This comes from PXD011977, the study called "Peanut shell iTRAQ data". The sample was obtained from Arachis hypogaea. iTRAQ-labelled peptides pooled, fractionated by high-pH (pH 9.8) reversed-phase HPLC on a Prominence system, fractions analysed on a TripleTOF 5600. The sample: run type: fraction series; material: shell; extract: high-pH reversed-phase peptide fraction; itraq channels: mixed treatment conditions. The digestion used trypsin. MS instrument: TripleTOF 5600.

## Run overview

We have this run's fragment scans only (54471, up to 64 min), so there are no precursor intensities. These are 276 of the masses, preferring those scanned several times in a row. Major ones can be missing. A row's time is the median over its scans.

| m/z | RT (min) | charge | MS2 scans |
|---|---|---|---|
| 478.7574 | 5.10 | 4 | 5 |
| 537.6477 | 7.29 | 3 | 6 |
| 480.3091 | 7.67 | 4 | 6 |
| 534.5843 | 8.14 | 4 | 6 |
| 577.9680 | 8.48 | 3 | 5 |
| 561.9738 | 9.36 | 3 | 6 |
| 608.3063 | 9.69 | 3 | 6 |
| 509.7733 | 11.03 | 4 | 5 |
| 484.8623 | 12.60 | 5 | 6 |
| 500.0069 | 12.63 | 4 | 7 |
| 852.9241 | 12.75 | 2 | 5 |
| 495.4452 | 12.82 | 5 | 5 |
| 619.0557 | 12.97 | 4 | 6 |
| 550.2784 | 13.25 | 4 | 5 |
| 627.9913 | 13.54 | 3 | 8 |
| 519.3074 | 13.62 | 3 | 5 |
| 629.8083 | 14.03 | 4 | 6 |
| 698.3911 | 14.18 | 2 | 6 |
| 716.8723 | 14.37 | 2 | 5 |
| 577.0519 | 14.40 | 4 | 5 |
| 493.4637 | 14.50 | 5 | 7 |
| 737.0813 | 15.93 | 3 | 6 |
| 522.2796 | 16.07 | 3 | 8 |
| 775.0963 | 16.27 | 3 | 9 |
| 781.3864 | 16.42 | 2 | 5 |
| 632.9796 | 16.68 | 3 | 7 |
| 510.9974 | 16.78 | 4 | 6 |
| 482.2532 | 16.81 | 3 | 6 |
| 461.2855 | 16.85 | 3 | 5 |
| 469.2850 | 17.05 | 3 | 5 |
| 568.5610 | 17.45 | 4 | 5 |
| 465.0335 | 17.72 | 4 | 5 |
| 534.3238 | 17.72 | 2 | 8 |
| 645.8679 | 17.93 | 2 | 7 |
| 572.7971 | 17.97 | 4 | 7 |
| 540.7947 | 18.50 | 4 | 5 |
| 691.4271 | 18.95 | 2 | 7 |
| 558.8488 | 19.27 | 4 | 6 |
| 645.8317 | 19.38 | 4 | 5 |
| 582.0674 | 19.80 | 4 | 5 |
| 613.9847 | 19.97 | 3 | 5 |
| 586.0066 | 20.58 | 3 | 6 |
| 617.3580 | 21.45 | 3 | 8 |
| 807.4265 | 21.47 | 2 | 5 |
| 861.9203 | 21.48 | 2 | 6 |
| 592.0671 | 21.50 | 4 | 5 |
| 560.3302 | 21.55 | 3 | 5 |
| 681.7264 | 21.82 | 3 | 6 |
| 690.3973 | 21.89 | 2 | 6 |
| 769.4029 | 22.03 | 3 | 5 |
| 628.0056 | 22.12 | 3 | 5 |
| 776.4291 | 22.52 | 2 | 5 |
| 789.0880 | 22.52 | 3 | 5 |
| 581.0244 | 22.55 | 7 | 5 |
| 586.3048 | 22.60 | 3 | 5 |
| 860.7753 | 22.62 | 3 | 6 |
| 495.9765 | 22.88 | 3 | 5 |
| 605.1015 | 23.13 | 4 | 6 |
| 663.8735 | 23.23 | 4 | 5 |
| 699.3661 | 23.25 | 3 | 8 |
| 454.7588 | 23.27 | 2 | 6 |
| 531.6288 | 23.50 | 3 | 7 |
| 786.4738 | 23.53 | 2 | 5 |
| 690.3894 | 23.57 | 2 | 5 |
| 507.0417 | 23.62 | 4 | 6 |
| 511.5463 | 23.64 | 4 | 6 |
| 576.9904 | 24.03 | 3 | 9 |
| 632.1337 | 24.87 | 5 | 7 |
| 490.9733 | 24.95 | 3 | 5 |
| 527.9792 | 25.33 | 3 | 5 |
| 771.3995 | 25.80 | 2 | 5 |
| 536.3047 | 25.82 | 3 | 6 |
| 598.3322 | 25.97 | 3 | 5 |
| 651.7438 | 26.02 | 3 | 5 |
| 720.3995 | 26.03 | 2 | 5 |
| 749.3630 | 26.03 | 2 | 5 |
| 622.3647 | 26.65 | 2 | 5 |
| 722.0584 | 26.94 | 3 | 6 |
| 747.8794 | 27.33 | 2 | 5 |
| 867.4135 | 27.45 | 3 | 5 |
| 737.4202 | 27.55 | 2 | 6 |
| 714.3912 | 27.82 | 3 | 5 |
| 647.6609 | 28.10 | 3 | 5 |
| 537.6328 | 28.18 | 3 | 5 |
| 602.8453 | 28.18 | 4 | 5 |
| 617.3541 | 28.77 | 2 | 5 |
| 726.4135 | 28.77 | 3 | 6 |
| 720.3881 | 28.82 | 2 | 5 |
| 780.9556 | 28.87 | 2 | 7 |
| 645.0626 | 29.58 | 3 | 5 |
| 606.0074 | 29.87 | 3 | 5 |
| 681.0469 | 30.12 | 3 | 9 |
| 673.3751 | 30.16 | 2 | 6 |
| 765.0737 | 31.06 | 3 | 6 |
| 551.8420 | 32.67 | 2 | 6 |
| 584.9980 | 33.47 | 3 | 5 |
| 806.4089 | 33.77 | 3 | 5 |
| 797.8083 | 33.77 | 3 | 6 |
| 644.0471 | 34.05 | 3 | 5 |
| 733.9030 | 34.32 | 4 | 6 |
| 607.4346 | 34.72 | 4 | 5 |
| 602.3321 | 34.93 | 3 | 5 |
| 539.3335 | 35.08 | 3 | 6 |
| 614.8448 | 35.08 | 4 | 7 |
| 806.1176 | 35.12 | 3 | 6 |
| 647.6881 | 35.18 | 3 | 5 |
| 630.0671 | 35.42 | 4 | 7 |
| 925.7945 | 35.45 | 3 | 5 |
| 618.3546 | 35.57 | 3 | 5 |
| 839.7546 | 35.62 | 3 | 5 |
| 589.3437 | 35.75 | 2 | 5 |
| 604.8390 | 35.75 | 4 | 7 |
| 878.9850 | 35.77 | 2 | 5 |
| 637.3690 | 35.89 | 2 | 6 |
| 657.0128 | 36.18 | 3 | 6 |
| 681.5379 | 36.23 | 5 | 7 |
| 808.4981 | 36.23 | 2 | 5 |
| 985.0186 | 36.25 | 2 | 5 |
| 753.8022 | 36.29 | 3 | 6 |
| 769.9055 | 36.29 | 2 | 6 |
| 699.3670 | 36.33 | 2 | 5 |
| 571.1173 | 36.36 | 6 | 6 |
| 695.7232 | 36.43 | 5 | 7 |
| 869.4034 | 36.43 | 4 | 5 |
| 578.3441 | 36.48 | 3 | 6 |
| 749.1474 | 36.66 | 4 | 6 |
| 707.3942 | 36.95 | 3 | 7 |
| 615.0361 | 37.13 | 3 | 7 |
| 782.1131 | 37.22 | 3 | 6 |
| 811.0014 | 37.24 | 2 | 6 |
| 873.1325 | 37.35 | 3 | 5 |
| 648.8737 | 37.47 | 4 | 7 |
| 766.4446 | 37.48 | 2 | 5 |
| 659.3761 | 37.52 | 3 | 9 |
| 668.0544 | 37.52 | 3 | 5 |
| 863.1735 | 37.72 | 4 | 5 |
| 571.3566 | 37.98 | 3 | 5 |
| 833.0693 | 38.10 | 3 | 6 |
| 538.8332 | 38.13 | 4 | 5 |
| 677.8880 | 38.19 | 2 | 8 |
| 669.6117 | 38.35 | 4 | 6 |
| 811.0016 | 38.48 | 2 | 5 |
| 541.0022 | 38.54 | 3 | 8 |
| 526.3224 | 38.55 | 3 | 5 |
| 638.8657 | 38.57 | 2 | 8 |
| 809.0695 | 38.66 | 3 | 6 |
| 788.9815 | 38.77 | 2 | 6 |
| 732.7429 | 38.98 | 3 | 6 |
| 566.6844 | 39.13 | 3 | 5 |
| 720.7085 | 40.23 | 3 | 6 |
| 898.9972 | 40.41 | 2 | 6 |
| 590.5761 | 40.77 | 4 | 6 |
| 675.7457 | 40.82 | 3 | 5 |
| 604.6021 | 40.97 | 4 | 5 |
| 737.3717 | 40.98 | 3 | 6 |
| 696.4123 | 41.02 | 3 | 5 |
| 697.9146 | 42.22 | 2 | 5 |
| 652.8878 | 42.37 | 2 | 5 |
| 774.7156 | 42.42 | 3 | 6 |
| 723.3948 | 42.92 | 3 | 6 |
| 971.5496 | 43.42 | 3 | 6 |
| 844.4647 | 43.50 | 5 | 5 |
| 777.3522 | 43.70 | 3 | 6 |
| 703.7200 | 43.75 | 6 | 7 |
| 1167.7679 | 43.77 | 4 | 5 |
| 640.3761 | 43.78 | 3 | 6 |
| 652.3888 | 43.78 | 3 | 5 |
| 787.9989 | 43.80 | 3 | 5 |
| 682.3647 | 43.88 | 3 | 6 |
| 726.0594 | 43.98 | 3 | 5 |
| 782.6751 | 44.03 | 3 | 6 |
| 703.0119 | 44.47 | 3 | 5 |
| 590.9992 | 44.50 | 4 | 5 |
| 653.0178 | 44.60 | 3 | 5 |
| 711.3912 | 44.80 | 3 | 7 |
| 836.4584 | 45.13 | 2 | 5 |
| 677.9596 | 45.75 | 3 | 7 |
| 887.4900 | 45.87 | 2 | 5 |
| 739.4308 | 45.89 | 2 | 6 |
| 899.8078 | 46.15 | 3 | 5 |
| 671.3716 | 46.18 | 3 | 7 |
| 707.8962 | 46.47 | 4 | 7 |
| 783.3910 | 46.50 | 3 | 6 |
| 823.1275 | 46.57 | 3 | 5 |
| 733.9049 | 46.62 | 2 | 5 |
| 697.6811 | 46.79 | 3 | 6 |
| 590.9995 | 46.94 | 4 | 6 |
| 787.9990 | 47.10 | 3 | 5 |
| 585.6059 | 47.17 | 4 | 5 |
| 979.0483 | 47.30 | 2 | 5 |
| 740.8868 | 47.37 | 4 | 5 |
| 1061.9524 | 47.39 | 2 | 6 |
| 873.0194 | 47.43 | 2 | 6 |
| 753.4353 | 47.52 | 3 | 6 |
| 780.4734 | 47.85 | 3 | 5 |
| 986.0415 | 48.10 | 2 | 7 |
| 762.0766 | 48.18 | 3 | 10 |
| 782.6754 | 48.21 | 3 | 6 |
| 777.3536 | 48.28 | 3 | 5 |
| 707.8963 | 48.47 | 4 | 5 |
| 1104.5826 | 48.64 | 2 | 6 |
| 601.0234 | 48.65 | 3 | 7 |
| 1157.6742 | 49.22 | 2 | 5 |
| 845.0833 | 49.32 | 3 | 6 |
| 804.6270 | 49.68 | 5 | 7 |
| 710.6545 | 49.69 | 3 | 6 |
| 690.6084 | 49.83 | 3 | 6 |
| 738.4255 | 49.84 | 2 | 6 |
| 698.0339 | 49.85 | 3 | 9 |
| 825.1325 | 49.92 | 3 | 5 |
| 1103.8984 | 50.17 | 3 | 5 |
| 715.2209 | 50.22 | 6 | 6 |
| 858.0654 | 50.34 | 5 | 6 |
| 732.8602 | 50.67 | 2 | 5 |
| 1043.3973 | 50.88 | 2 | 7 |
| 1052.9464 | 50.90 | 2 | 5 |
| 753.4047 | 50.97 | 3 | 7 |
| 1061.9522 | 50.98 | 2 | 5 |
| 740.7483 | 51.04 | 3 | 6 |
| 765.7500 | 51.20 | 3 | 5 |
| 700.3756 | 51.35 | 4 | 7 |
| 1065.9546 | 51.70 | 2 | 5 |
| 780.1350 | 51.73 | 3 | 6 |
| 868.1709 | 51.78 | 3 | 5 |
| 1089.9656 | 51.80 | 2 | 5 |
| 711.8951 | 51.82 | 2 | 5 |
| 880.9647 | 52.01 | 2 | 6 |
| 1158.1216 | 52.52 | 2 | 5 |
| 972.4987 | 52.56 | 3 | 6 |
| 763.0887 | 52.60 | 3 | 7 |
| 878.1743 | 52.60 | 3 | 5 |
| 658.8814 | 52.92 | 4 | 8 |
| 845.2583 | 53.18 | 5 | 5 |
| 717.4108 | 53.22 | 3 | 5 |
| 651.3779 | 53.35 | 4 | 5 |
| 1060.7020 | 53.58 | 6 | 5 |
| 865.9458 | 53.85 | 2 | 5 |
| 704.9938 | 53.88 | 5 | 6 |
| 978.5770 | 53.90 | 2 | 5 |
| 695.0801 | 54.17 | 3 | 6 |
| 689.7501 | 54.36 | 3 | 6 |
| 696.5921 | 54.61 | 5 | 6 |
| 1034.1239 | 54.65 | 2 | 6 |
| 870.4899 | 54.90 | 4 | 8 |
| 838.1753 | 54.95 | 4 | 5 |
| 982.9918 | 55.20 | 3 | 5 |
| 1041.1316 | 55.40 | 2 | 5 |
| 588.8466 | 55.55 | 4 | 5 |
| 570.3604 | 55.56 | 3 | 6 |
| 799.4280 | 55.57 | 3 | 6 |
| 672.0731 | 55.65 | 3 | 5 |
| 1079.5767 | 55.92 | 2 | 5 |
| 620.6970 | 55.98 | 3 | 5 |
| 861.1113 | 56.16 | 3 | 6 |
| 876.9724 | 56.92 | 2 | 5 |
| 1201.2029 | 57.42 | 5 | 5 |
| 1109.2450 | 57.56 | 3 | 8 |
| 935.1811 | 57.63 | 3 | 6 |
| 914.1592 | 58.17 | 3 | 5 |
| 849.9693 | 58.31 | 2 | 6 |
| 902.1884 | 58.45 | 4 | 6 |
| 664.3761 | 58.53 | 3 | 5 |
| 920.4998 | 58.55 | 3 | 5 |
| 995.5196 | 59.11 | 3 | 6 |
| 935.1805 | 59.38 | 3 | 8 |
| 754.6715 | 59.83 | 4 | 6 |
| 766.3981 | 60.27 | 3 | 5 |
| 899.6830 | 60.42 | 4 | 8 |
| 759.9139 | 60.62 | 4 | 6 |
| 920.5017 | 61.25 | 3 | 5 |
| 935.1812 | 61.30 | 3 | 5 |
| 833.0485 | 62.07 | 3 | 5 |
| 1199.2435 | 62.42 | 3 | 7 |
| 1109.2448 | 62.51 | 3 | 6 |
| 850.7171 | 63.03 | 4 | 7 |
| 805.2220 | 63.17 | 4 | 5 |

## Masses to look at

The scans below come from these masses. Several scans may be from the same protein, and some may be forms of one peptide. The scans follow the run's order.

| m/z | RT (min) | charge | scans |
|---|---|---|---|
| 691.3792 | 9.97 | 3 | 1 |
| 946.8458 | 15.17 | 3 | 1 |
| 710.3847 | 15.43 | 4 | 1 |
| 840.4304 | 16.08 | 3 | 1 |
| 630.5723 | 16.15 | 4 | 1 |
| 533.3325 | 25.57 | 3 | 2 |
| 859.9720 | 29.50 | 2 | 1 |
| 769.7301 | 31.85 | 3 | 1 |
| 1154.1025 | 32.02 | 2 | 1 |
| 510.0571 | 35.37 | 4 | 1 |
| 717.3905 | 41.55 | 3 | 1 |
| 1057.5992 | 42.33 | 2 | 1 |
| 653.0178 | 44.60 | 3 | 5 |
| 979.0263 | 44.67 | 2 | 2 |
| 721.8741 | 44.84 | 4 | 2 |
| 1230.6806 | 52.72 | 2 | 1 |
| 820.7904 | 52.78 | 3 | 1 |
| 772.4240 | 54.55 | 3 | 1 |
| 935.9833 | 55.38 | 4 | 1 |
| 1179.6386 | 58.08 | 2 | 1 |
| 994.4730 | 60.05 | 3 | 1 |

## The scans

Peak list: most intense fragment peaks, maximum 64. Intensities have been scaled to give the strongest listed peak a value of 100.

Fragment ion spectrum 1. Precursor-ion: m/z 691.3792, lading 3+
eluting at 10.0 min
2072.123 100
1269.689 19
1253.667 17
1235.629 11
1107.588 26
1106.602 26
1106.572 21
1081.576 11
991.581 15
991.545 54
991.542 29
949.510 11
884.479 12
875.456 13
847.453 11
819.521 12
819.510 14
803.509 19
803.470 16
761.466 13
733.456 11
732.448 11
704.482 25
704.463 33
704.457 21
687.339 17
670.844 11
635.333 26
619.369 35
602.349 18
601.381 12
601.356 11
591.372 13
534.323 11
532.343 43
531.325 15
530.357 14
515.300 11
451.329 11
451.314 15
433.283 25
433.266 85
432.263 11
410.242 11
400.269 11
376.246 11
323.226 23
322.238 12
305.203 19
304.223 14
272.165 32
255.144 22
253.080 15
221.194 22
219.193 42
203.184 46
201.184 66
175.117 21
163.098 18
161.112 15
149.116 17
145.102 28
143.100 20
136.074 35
ID: [+304.2054]-QVSIAYN[+0.9840]GDDK[+304.2054]PR
Estimated confidence: 0.99
Alternatives: none found
Matched peaks:
136.07 → imm. Y
175.12 → y1
255.14 → y2-NH3
433.27 → b1
532.34 → b2
591.37 → a3
601.36 → b3-H2O
602.35 → b3-NH3
619.37 → b3
635.33 → y8^2
670.84 → y9^2
704.46 → a4
704.46 → y3
732.45 → b4
819.51 → y4
949.51 → b12^2
991.55 → y6
1081.58 → b7
1106.57 → y7
1235.63 → b9-H2O
2072.12 → parent

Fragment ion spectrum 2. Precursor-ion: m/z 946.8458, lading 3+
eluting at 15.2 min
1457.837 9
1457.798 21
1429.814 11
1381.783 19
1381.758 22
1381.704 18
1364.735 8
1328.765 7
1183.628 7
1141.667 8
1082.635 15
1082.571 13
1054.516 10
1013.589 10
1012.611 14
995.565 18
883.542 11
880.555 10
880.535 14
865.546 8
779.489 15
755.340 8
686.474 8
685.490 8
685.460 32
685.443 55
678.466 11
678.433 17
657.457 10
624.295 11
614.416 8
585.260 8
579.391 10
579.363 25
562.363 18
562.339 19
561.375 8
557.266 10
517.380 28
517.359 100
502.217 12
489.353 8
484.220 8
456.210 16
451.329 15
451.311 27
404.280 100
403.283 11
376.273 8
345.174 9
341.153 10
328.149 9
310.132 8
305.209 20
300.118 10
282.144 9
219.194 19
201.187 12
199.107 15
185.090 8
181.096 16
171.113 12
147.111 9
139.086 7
ID: [+304.2054]-VLPAPTEQTSEPTTSDTTVQK[+304.2054]
Estimated confidence: 0.99
Alternatives: none found
Matched peaks:
171.11 → int(PT-CO)
181.10 → int(PT-H2O)
199.11 → int(PT)
305.21 → whole tag
328.15 → int(PTE)
404.28 → b1
451.31 → y1
456.21 → int(PTEQ)
517.36 → b2
562.34 → y2-NH3
614.42 → b3
624.30 → int(PAPTEQ)
657.46 → a4
678.43 → y3
685.46 → b4
779.49 → y4
865.55 → b6-H2O
880.54 → y5
883.54 → b6
995.57 → y6
1012.61 → b7
1183.63 → y8
1364.74 → y10-NH3
1381.76 → y10
1457.80 → b11

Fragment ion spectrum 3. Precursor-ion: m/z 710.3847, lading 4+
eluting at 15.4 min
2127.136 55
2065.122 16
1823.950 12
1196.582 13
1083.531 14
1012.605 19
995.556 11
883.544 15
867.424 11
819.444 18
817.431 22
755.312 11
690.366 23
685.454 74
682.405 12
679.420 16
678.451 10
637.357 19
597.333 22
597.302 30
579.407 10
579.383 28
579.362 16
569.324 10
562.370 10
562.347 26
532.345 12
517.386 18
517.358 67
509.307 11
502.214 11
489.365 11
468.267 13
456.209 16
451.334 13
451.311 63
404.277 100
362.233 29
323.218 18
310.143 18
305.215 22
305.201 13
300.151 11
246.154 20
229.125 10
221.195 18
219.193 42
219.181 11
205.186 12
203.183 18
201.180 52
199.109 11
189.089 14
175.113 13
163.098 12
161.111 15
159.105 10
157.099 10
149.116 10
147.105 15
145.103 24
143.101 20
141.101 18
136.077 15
Same neutral mass as scan 2, at another charge and at about the same time. Recurring here: scan 2's b1, b2, b4, b6, b7, y1 and y6.
ID: [+304.2054]-VLPAPTEQTSEPTTSDTTVQK[+304.2054]
Estimated confidence: 0.90
Alternatives: none found
Matched peaks:
300.15 → int(PTT)
404.28 → b1
451.31 → y1
489.37 → a2
517.36 → b2
562.35 → y2-NH3
579.38 → y2
678.45 → y3
685.45 → b4
883.54 → b6
995.56 → y6
1012.61 → b7

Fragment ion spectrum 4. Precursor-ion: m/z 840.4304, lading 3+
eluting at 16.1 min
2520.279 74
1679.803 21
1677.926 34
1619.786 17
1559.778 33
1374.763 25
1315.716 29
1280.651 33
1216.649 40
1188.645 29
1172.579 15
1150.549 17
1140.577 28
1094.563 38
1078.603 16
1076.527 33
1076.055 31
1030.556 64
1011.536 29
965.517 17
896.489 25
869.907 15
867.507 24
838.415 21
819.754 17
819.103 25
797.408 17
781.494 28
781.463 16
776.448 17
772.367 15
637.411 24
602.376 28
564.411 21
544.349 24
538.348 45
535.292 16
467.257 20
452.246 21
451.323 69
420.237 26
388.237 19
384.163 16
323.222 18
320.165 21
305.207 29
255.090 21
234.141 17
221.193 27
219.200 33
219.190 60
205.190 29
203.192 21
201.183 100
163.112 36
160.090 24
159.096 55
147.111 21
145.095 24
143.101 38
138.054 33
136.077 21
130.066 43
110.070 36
ID: [+304.2054]-M[+15.9949]RPPEYWVEDDGSVSK[+304.2054]
Estimated confidence: 0.99
Alternatives: none found
Matched peaks:
136.08 → imm. Y
451.32 → y1
452.25 → b1
538.35 → y2
544.35 → b2-CH4SO
637.41 → y3
781.46 → y5
869.91 → b11^2
896.49 → y6
1011.54 → y7
1094.56 → b6
1140.58 → y8
1216.65 → b7-CH4SO
1280.65 → b7
1315.72 → b8-CH4SO
1559.78 → b10-CH4SO

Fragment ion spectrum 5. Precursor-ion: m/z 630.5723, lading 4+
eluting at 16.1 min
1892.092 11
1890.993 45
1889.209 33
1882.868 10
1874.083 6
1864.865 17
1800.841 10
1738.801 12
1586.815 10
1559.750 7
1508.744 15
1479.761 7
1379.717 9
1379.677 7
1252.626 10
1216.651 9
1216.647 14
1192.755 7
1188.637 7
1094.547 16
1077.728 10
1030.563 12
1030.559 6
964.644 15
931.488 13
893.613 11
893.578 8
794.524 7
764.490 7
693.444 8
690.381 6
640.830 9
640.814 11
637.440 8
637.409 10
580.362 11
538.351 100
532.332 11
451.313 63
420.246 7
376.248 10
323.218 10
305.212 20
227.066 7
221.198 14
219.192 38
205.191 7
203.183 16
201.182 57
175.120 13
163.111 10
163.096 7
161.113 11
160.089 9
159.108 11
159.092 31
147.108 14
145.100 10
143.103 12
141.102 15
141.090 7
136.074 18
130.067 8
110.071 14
Same neutral mass as scan 4, at another charge and at about the same time. Recurring here: that scan's b6, y1, y2 and y3.
ID: [+304.2054]-M[+15.9949]RPPEYWVEDDGSVSK[+304.2054]
Estimated confidence: 0.98
Alternatives: none found
Matched peaks:
136.07 → imm. Y
159.09 → imm. W
305.21 → whole tag
451.31 → y1
538.35 → y2
580.36 → a2
637.41 → y3
640.83 → b7^2
931.49 → b5
1030.56 → b6-CH4SO
1094.55 → b6
1379.72 → b8
1508.74 → b9
1738.80 → b11
1864.87 → b13-H2O
1882.87 → b13

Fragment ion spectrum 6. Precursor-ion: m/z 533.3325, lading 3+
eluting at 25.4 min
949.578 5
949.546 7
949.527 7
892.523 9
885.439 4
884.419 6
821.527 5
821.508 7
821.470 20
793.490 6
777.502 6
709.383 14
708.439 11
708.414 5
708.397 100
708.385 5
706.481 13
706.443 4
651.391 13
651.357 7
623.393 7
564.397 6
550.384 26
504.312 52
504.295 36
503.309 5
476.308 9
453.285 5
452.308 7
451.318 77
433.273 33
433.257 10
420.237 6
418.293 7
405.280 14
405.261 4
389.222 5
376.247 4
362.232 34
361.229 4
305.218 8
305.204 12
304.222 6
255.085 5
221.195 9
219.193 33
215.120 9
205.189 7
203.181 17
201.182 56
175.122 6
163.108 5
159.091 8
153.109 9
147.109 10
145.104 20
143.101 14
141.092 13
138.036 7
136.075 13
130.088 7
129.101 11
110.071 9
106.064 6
ID: [+304.2054]-GAAFGLAGVVK[+304.2054]
Estimated confidence: 0.99
Alternatives: none found
Matched peaks:
362.23 → b1
405.28 → a2
433.27 → b2
451.32 → y1
476.31 → a3
504.31 → b3
550.38 → y2
706.48 → y4
708.40 → b5
777.50 → y5
793.49 → a6
821.47 → b6
892.52 → b7
949.55 → b8

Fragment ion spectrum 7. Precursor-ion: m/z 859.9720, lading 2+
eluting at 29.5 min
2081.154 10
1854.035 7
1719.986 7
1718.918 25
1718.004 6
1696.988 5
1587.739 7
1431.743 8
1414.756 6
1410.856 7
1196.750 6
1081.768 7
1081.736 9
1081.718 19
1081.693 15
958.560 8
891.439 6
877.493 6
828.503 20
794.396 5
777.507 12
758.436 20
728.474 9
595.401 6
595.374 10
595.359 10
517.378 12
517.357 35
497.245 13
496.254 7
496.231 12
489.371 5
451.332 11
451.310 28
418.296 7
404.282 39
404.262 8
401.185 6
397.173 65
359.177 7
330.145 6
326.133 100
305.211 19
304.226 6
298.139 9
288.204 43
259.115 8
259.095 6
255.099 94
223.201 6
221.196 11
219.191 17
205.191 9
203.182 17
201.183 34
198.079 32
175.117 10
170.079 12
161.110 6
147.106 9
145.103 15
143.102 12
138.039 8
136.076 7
ID: [+304.2054]-LGADDN[+0.9840]AQLLDIR
Estimated confidence: 0.25
Alternatives: none found
Matched peaks:
175.12 → y1
288.20 → y2
418.30 → b1
828.50 → y7
891.44 → b6
1431.74 → b11
1718.92 → parent

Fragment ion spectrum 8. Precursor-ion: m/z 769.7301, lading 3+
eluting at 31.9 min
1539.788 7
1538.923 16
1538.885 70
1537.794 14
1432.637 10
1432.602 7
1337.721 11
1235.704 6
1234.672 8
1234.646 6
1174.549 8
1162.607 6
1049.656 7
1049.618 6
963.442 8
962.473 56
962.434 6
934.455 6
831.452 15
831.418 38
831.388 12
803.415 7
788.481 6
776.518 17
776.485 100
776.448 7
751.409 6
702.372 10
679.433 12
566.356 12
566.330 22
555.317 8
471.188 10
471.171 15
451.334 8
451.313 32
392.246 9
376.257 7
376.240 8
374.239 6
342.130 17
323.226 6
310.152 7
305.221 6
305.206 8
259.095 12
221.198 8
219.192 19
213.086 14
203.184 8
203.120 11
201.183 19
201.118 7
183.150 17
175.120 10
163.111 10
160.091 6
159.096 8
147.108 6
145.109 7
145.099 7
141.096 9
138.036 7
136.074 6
ID: [+304.2054]-SYFEMPDEEVPLDK[+304.2054]
Estimated confidence: 0.99
Alternatives: none found
Matched peaks:
136.07 → imm. Y
342.13 → int(PDE)
392.25 → b1
451.31 → y1
555.32 → b2
566.36 → y2
679.43 → y3
702.37 → b3
776.49 → y4
803.42 → y11^2
831.42 → b4
962.47 → b5
1174.55 → b7
1432.64 → b9

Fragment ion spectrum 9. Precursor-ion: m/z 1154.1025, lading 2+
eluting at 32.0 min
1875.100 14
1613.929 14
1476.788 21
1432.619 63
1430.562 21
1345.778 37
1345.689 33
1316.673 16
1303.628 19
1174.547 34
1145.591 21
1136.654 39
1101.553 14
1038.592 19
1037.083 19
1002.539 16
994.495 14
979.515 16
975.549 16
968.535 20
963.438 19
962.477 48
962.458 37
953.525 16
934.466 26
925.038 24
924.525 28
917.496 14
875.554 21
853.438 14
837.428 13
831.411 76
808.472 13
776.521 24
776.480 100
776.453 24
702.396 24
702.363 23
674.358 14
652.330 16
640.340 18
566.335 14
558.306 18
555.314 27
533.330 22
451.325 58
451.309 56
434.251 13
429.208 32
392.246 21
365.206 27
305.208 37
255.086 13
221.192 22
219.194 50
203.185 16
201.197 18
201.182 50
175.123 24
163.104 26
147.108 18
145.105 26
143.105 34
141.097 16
Same neutral mass as scan 8, in a different charge state and at about the same time. The peaks in common include that scan's b2, b3, b4, b5, b7, b9, y1 and y4.
ID: [+304.2054]-SYFEMPDEEVPLDK[+304.2054]
Estimated confidence: 0.90
Alternatives: none found
Matched peaks:
392.25 → b1
451.33 → y1
555.31 → b2
558.31 → y7-H2O^2
566.34 → y2
702.36 → b3
776.48 → y4
831.41 → b4
875.55 → y5
934.47 → a5
962.46 → b5
1145.59 → parent-NH3^2
1174.55 → b7
1345.69 → y9
1432.62 → b9

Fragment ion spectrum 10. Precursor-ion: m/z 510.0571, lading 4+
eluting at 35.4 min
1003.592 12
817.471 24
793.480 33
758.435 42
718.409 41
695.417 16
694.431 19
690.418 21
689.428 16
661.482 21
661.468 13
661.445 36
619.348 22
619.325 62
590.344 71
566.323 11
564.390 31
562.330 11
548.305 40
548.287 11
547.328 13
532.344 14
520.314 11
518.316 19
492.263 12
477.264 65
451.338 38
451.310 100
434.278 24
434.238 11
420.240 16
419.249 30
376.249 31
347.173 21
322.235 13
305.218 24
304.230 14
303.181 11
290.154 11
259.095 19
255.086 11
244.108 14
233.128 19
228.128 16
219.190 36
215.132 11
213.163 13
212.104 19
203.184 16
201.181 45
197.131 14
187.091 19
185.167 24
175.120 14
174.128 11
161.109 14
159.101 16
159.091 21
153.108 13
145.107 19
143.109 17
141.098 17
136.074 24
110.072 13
ID: [+304.2054]-ENAVVINSIVGWK[+304.2054]
Estimated confidence: 0.90
Alternatives: none found
Matched peaks:
159.09 → imm. W
451.31 → y1
548.31 → b2
619.33 → b3
694.43 → y3
718.41 → b4
793.48 → y4
817.47 → b5

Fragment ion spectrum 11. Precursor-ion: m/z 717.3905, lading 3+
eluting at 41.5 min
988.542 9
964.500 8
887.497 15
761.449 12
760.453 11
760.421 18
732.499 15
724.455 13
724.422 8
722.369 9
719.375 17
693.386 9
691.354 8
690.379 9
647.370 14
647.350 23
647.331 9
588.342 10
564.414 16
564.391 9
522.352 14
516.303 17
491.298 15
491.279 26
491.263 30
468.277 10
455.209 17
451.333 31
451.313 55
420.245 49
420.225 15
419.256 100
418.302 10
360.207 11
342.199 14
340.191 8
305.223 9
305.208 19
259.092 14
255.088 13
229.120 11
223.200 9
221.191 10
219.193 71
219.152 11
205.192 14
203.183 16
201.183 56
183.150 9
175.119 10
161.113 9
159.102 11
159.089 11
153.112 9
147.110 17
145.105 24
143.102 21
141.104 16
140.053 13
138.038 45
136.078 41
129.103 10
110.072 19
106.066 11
ID: [+304.2054]-NPMIIDQFYC[+57.0215]LK[+304.2054]
Estimated confidence: 0.98
Alternatives: none found
Matched peaks:
136.08 → imm. Y
305.21 → whole tag
342.20 → int(IID)
419.26 → b1
451.31 → y1
516.30 → b2
564.39 → y2
647.35 → b3
724.42 → y3
760.42 → b4
887.50 → y4
988.54 → b6

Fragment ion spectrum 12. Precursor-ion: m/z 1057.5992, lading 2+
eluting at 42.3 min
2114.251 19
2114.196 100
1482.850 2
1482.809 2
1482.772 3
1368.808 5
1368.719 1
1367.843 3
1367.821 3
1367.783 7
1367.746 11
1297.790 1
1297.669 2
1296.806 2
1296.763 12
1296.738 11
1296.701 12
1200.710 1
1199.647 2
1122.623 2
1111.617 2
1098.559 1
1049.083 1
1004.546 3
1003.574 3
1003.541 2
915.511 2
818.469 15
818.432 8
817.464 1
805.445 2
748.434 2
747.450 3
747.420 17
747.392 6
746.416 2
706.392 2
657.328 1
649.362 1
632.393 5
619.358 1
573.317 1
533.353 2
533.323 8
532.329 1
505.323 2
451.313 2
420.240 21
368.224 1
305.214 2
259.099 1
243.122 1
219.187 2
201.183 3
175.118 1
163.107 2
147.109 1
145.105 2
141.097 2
ID: [+304.2054]-DIVDAPPVPSLSFSPLR
Estimated confidence: 0.99
Alternatives: none found
Matched peaks:
175.12 → y1
305.21 → whole tag
368.22 → y3-NH3
420.24 → b1
505.32 → a2
533.32 → b2
619.36 → y5
632.39 → b3
706.39 → y6
747.42 → b4
818.47 → b5
915.51 → b6
1003.54 → y9
1049.08 → parent-NH3^2
1111.62 → b8
1296.74 → y12
1367.78 → y13
1482.81 → y14
2114.20 → parent

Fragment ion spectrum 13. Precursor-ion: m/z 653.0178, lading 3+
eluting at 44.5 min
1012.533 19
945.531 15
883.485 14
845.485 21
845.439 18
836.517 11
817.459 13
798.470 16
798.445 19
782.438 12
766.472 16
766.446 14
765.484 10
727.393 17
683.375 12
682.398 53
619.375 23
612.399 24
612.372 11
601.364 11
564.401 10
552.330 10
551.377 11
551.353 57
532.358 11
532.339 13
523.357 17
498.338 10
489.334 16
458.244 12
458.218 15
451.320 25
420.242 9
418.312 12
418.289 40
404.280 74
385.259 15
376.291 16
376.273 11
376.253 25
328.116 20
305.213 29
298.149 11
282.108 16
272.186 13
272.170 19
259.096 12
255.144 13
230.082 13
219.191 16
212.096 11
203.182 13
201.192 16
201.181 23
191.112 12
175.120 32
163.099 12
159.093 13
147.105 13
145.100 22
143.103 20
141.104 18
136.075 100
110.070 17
ID: [+304.2054]-INSYTEFADNILPR
Estimated confidence: 0.99
Alternatives: none found
Matched peaks:
136.08 → imm. Y
175.12 → y1
255.14 → y2-NH3
272.17 → y2
305.21 → whole tag
385.26 → y3
418.29 → b1
498.34 → y4
532.34 → b2
601.36 → b3-H2O
612.37 → y5
619.38 → b3
782.44 → b4
798.45 → y7
883.49 → b5
945.53 → y8
1012.53 → b6

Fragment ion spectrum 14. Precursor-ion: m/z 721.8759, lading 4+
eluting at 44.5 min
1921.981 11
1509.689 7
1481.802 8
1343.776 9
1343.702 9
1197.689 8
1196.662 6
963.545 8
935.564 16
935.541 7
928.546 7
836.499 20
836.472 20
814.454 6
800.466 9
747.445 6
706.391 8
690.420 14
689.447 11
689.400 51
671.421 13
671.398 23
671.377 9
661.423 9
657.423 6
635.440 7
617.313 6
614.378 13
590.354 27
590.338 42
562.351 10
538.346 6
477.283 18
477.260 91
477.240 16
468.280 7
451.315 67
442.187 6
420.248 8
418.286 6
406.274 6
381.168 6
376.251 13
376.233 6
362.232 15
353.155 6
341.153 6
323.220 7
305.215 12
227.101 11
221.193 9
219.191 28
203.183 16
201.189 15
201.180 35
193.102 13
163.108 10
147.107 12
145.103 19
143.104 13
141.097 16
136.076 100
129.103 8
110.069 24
ID: [+304.2054]-GDLVFVFNFHPENTYEGYK[+304.2054]
Estimated confidence: 0.99
Alternatives: none found
Matched peaks:
110.07 → imm. H
136.08 → imm. Y
227.10 → int(PE)
362.23 → b1
442.19 → int(PENT)
451.32 → y1
477.26 → b2
562.35 → a3
590.34 → b3
614.38 → y2
671.40 → y3
689.40 → b4
836.47 → b5
935.54 → b6
1196.66 → b8
1343.70 → b9
1921.98 → b14

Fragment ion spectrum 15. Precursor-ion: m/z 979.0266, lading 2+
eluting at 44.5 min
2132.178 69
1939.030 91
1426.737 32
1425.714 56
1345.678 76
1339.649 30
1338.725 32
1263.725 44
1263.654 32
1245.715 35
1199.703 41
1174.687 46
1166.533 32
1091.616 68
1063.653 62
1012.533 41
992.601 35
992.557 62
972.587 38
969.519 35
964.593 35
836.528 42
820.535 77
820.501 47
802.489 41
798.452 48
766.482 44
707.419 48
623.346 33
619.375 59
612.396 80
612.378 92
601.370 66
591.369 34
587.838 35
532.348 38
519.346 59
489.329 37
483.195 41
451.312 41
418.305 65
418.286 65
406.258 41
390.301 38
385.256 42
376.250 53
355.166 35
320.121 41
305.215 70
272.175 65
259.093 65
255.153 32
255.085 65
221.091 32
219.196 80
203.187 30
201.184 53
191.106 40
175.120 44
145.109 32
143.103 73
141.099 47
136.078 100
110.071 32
The same neutral mass as scan 13, in a different charge state and at about the same time. The peaks in common include scan 13's b2, b3, b6, y1, y2, y3, y5 and y7.
ID: [+304.2054]-INSYTEFADNILPR
Estimated confidence: 0.99
Alternatives: none found
Matched peaks:
136.08 → imm. Y
175.12 → y1
272.18 → y2
305.22 → whole tag
385.26 → y3
390.30 → a1
418.31 → b1
532.35 → b2
601.37 → b3-H2O
612.38 → y5
619.38 → b3
798.45 → y7
1012.53 → b6
1345.68 → b9
1425.71 → y12

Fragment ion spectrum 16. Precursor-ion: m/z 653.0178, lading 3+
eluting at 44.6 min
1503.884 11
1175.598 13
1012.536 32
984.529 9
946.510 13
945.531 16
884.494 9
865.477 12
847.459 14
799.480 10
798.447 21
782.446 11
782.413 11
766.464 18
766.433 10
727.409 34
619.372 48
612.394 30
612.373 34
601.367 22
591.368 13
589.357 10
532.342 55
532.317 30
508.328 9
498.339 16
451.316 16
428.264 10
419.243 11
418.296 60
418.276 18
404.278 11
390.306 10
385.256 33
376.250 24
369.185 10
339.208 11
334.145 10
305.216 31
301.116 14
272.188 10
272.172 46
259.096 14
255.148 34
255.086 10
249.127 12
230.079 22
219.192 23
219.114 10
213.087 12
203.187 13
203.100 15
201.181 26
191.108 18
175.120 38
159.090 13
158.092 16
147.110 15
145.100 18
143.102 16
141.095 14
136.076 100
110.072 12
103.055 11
The same precursor as scan 13 and at about the same time. Recurring here: scan 13's b6, y1, y2, y3, y4, y5, y7 and y8.
ID: [+304.2054]-INSYTEFADNILPR
Estimated confidence: 0.99
Alternatives: none found
Matched peaks:
136.08 → imm. Y
158.09 → y1-NH3
175.12 → y1
219.11 → int(FA)
230.08 → int(DN)
255.15 → y2-NH3
272.17 → y2
301.12 → int(ADN)
385.26 → y3
390.31 → a1
418.30 → b1
498.34 → y4
532.34 → b2
591.37 → a3
601.37 → b3-H2O
612.37 → y5
619.37 → b3
727.41 → y6
782.45 → b4
798.45 → y7
865.48 → b5-H2O
945.53 → y8
984.53 → a6
1012.54 → b6
1175.60 → y10

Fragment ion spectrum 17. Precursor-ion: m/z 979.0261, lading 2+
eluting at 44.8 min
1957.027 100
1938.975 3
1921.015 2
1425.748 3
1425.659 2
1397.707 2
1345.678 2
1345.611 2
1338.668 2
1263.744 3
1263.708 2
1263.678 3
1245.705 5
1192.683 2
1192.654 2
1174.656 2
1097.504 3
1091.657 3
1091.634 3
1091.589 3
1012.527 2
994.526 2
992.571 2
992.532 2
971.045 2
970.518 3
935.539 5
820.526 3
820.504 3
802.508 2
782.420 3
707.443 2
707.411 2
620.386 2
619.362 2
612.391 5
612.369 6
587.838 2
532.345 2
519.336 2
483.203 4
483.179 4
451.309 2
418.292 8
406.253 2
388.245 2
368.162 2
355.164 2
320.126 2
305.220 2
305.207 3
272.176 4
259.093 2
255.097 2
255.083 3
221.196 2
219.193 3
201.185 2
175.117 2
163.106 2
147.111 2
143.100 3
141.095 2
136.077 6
The same precursor as scan 15 and at about the same time. Recurring here: that scan's b2, b3, b6, b9, y1, y2 and y5.
ID: [+304.2054]-INSYTEFADNILPR
Estimated confidence: 0.99
Alternatives: none found
Matched peaks:
136.08 → imm. Y
175.12 → y1
272.18 → y2
418.29 → b1
532.35 → b2
612.39 → y5
619.36 → b3
782.42 → b4
970.52 → parent-NH3^2
994.53 → b6-H2O
1012.53 → b6
1338.67 → y11
1345.68 → b9
1957.03 → parent

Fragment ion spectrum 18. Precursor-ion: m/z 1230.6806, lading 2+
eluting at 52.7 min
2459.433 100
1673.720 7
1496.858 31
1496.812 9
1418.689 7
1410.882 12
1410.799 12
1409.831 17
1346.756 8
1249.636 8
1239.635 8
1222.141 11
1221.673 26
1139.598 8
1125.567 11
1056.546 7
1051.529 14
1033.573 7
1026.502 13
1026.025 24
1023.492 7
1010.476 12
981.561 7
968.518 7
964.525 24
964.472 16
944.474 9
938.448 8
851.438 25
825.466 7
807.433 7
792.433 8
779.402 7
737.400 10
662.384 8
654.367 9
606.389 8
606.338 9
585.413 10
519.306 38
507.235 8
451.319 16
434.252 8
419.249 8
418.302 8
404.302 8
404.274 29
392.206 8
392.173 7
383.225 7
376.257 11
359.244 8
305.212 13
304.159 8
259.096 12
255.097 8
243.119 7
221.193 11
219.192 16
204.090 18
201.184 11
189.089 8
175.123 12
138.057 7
ID: [+304.2054]-VDSMNLSPSAAEQQILLLAR
Estimated confidence: 0.90
Alternatives: none found
Matched peaks:
175.12 → y1
359.24 → y3
404.27 → b1
519.31 → b2
585.41 → y5
606.34 → b3
737.40 → b4
851.44 → b5
964.53 → b6
1051.53 → b7
1221.67 → parent-H2O^2
1222.14 → parent-NH3^2
1409.83 → y13
1496.86 → y14

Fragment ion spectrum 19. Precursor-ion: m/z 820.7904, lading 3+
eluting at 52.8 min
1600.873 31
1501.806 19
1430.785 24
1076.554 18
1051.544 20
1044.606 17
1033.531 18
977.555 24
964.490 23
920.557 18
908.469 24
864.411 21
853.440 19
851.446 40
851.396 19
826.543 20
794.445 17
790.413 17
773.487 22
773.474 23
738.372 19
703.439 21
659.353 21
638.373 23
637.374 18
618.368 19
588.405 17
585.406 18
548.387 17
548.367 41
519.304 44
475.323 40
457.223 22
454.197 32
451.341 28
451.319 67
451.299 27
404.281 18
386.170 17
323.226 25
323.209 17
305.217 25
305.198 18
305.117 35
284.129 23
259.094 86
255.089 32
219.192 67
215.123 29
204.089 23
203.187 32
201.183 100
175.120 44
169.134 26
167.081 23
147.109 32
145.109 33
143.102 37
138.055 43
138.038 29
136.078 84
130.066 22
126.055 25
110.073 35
The same neutral mass as scan 18, at another charge and at about the same time. Recurring here: scan 18's b1, b2, b7, y1 and y5.
ID: [+304.2054]-VDSMNLSPSAAEQQILLLAR
Estimated confidence: 0.90
Alternatives: none found
Matched peaks:
175.12 → y1
404.28 → b1
519.30 → b2
585.41 → y5
826.54 → y7
964.49 → b6
1033.53 → b7-H2O
1051.54 → b7

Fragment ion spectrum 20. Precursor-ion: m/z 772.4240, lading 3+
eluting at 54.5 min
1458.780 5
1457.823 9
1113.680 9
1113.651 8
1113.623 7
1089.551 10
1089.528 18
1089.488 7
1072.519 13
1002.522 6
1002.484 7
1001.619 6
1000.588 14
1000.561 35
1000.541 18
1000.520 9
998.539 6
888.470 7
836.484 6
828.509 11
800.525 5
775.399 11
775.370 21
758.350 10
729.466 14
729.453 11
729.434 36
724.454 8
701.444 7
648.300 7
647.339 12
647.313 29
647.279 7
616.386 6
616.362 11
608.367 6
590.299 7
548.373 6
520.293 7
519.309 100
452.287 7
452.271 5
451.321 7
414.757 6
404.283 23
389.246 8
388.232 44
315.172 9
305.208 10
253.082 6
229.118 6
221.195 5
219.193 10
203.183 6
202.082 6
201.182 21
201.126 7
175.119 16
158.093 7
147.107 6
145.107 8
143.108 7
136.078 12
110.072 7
ID: [+304.2054]-VDPLVGDLLSNLQGSDGGVR
Estimated confidence: 0.99
Alternatives: none found
Matched peaks:
158.09 → y1-NH3
175.12 → y1
201.13 → int(LS)
202.08 → int(SN)
229.12 → int(DL)
388.23 → y4
404.28 → b1
519.31 → b2
590.30 → y6
616.36 → b3
647.31 → y7
729.45 → b4
758.35 → y8-NH3
775.37 → y8
800.53 → a5
828.51 → b5
888.47 → y9
1000.56 → b7
1002.48 → y10
1072.52 → y11-NH3
1089.53 → y11
1113.65 → b8

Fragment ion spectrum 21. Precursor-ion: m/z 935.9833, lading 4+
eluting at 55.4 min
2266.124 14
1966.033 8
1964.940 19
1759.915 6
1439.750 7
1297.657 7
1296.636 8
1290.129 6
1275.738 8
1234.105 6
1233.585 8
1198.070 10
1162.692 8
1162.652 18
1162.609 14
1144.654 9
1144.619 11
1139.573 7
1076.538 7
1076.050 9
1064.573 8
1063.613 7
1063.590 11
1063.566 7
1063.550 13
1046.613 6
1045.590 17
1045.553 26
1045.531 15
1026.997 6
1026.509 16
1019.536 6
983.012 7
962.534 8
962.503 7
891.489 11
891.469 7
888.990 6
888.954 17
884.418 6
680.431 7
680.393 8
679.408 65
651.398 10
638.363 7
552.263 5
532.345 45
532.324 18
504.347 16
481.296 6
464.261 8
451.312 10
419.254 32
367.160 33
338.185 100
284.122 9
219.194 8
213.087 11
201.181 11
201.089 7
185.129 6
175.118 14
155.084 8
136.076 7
ID: [+304.2054]-NIFPDATVIAEDVSGMPGLGRPVSEGGIGFDYR
Estimated confidence: 0.99
Alternatives: none found
Matched peaks:
136.08 → imm. Y
175.12 → y1
185.13 → int(IA)
201.09 → int(AE)
213.09 → int(PD)
284.12 → int(PDA)
338.19 → y2
419.25 → b1
504.35 → a2
532.35 → b2
679.41 → b3
884.42 → y8
888.95 → y17^2
891.49 → b5
962.53 → b6
1026.51 → y20^2
1045.55 → b7-H2O
1063.57 → b7
1064.57 → b7+i
1076.05 → y21^2
1144.62 → b8-H2O
1162.65 → b8
1198.07 → y23^2
1233.59 → y24^2
1275.74 → b9
1290.13 → y25^2
1296.64 → y12
1759.92 → b14-NH3
1964.94 → y19
2266.12 → y22

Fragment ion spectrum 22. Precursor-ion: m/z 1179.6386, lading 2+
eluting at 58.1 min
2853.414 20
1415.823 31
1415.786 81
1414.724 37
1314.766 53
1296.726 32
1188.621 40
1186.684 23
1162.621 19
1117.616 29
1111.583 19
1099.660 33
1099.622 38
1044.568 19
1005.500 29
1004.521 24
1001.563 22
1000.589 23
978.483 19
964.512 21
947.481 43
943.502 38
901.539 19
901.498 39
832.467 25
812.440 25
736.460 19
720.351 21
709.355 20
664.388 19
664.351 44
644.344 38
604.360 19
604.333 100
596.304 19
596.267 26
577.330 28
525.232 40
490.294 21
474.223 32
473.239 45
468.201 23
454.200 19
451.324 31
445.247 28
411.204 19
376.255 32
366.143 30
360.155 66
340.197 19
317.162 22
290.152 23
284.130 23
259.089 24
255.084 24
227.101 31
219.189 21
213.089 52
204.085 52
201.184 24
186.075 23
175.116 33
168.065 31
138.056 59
ID: [+304.2054]-ANSPLNVVSQTPEIPDFLL
Estimated confidence: 0.99
Alternatives: none found
Matched peaks:
360.16 → int(PDF)
376.26 → b1
473.24 → int(IPDF)
490.29 → b2
577.33 → b3
604.33 → y5
901.50 → b6
943.50 → y8
1000.59 → b7
1044.57 → y9
1099.66 → b8
1186.68 → b9
1296.73 → b10-H2O
1314.77 → b10
1415.79 → b11

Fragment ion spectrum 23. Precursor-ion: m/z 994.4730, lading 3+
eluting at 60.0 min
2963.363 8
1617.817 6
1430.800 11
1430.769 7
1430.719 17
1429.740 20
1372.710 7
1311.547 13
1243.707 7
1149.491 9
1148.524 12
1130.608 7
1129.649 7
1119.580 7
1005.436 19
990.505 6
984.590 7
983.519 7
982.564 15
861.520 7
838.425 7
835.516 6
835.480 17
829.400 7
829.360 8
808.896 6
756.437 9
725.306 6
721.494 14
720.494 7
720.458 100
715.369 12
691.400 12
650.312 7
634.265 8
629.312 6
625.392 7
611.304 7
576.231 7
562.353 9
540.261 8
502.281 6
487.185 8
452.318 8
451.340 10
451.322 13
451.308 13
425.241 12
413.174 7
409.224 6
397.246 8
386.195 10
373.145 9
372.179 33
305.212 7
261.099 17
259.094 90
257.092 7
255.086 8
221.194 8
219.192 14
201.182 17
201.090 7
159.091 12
ID: [+304.2054]-SVAEVAEEIWDHYGFDFGTDFSR
Estimated confidence: 0.90
Alternatives: none found
Matched peaks:
159.09 → imm. W
409.22 → y3
562.35 → b3
691.40 → b4
829.40 → y7
861.52 → b6
1119.58 → b8
1148.52 → y10
1311.55 → y11

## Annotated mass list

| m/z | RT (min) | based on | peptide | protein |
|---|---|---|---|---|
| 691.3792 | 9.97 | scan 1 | [+304.2054]-QVSIAYN[+0.9840]GDDK[+304.2054]PR | Rhodanese domain-containing protein (A0A444YL53) |
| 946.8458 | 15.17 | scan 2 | [+304.2054]-VLPAPTEQTSEPTTSDTTVQK[+304.2054] | Rhodanese domain-containing protein (A0A444YL53) |
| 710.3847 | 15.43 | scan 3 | [+304.2054]-VLPAPTEQTSEPTTSDTTVQK[+304.2054] | Rhodanese domain-containing protein (A0A444YL53) |
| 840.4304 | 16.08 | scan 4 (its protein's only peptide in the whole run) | [+304.2054]-M[+15.9949]RPPEYWVEDDGSVSK[+304.2054] | diaminopimelate decarboxylase (A0A444X8L1) (rests on one peptide) |
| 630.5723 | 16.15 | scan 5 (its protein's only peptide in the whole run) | [+304.2054]-M[+15.9949]RPPEYWVEDDGSVSK[+304.2054] | diaminopimelate decarboxylase (A0A444X8L1) (rests on one peptide) |
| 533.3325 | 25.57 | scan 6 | [+304.2054]-GAAFGLAGVVK[+304.2054] | TOG domain-containing protein (A0A445CP60) |
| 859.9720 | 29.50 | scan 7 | [+304.2054]-LGADDN[+0.9840]AQLLDIR (only a guess) | Rhodanese domain-containing protein (A0A444YL53), if the peptide is right |
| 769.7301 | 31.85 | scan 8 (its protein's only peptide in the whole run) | [+304.2054]-SYFEMPDEEVPLDK[+304.2054] | DNA-directed RNA polymerase subunit (A0A444WUU3) (rests on one peptide) |
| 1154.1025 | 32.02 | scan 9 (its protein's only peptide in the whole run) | [+304.2054]-SYFEMPDEEVPLDK[+304.2054] | DNA-directed RNA polymerase subunit (A0A444WUU3) (rests on one peptide) |
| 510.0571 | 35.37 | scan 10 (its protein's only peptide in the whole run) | [+304.2054]-ENAVVINSIVGWK[+304.2054] | Uncharacterized protein (A0A444Z2V2) (rests on one peptide) |
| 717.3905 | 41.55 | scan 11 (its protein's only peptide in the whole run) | [+304.2054]-NPMIIDQFYC[+57.0215]LK[+304.2054] | Polygalacturonase (A0A445CMU7) (rests on one peptide) |
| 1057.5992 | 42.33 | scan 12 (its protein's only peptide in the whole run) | [+304.2054]-DIVDAPPVPSLSFSPLR | Probable glutamyl endopeptidase, chloroplastic (A0A445CMP0) (rests on one peptide) |
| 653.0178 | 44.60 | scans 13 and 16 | [+304.2054]-INSYTEFADNILPR | a variant or close relative of 1,4-alpha-glucan-branching enzyme 1, chloroplastic/amyloplastic (A0A445CD40) |
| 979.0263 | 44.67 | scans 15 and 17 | [+304.2054]-INSYTEFADNILPR | a variant or close relative of 1,4-alpha-glucan-branching enzyme 1, chloroplastic/amyloplastic (A0A445CD40) |
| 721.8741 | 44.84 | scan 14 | [+304.2054]-GDLVFVFNFHPENTYEGYK[+304.2054] | 1,4-alpha-glucan-branching enzyme 1, chloroplastic/amyloplastic (A0A445CD40) |
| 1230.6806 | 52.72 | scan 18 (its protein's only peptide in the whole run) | [+304.2054]-VDSMNLSPSAAEQQILLLAR | GRIP domain-containing protein (A0A444WUU4) (rests on one peptide) |
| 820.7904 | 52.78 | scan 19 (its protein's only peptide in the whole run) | [+304.2054]-VDSMNLSPSAAEQQILLLAR | GRIP domain-containing protein (A0A444WUU4) (rests on one peptide) |
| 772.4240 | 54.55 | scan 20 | [+304.2054]-VDPLVGDLLSNLQGSDGGVR | TOG domain-containing protein (A0A445CP60) |
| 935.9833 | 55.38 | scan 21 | [+304.2054]-NIFPDATVIAEDVSGMPGLGRPVSEGGIGFDYR | 1,4-alpha-glucan-branching enzyme 1, chloroplastic/amyloplastic (A0A445CD40) |
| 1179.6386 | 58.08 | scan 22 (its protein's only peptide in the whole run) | [+304.2054]-ANSPLNVVSQTPEIPDFLL | AP-3 complex subunit delta (A0A445DX80) (rests on one peptide) |
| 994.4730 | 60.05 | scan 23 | [+304.2054]-SVAEVAEEIWDHYGFDFGTDFSR | TOG domain-containing protein (A0A445CP60) |

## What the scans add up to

- Scans 1, 2 and 3: 2 peptides of Rhodanese domain-containing protein (Ahy_B06g081447, A0A444YL53). These scans cover residues 179-191 and 364-384 of its 509 residues. Scan 7 may belong here too.
- Scans 6, 20 and 23: 3 peptides of TOG domain-containing protein (Ahy_A06g027591, A0A445CP60). These scans cover residues 1144-1166, 1389-1399 and 2380-2399 of its 2713 residues.
- Scans 13, 14, 15, 16, 17 and 21: 3 peptides of 1,4-alpha-glucan-branching enzyme 1, chloroplastic/amyloplastic (Ahy_A07g034846, A0A445CD40) or of its close relatives.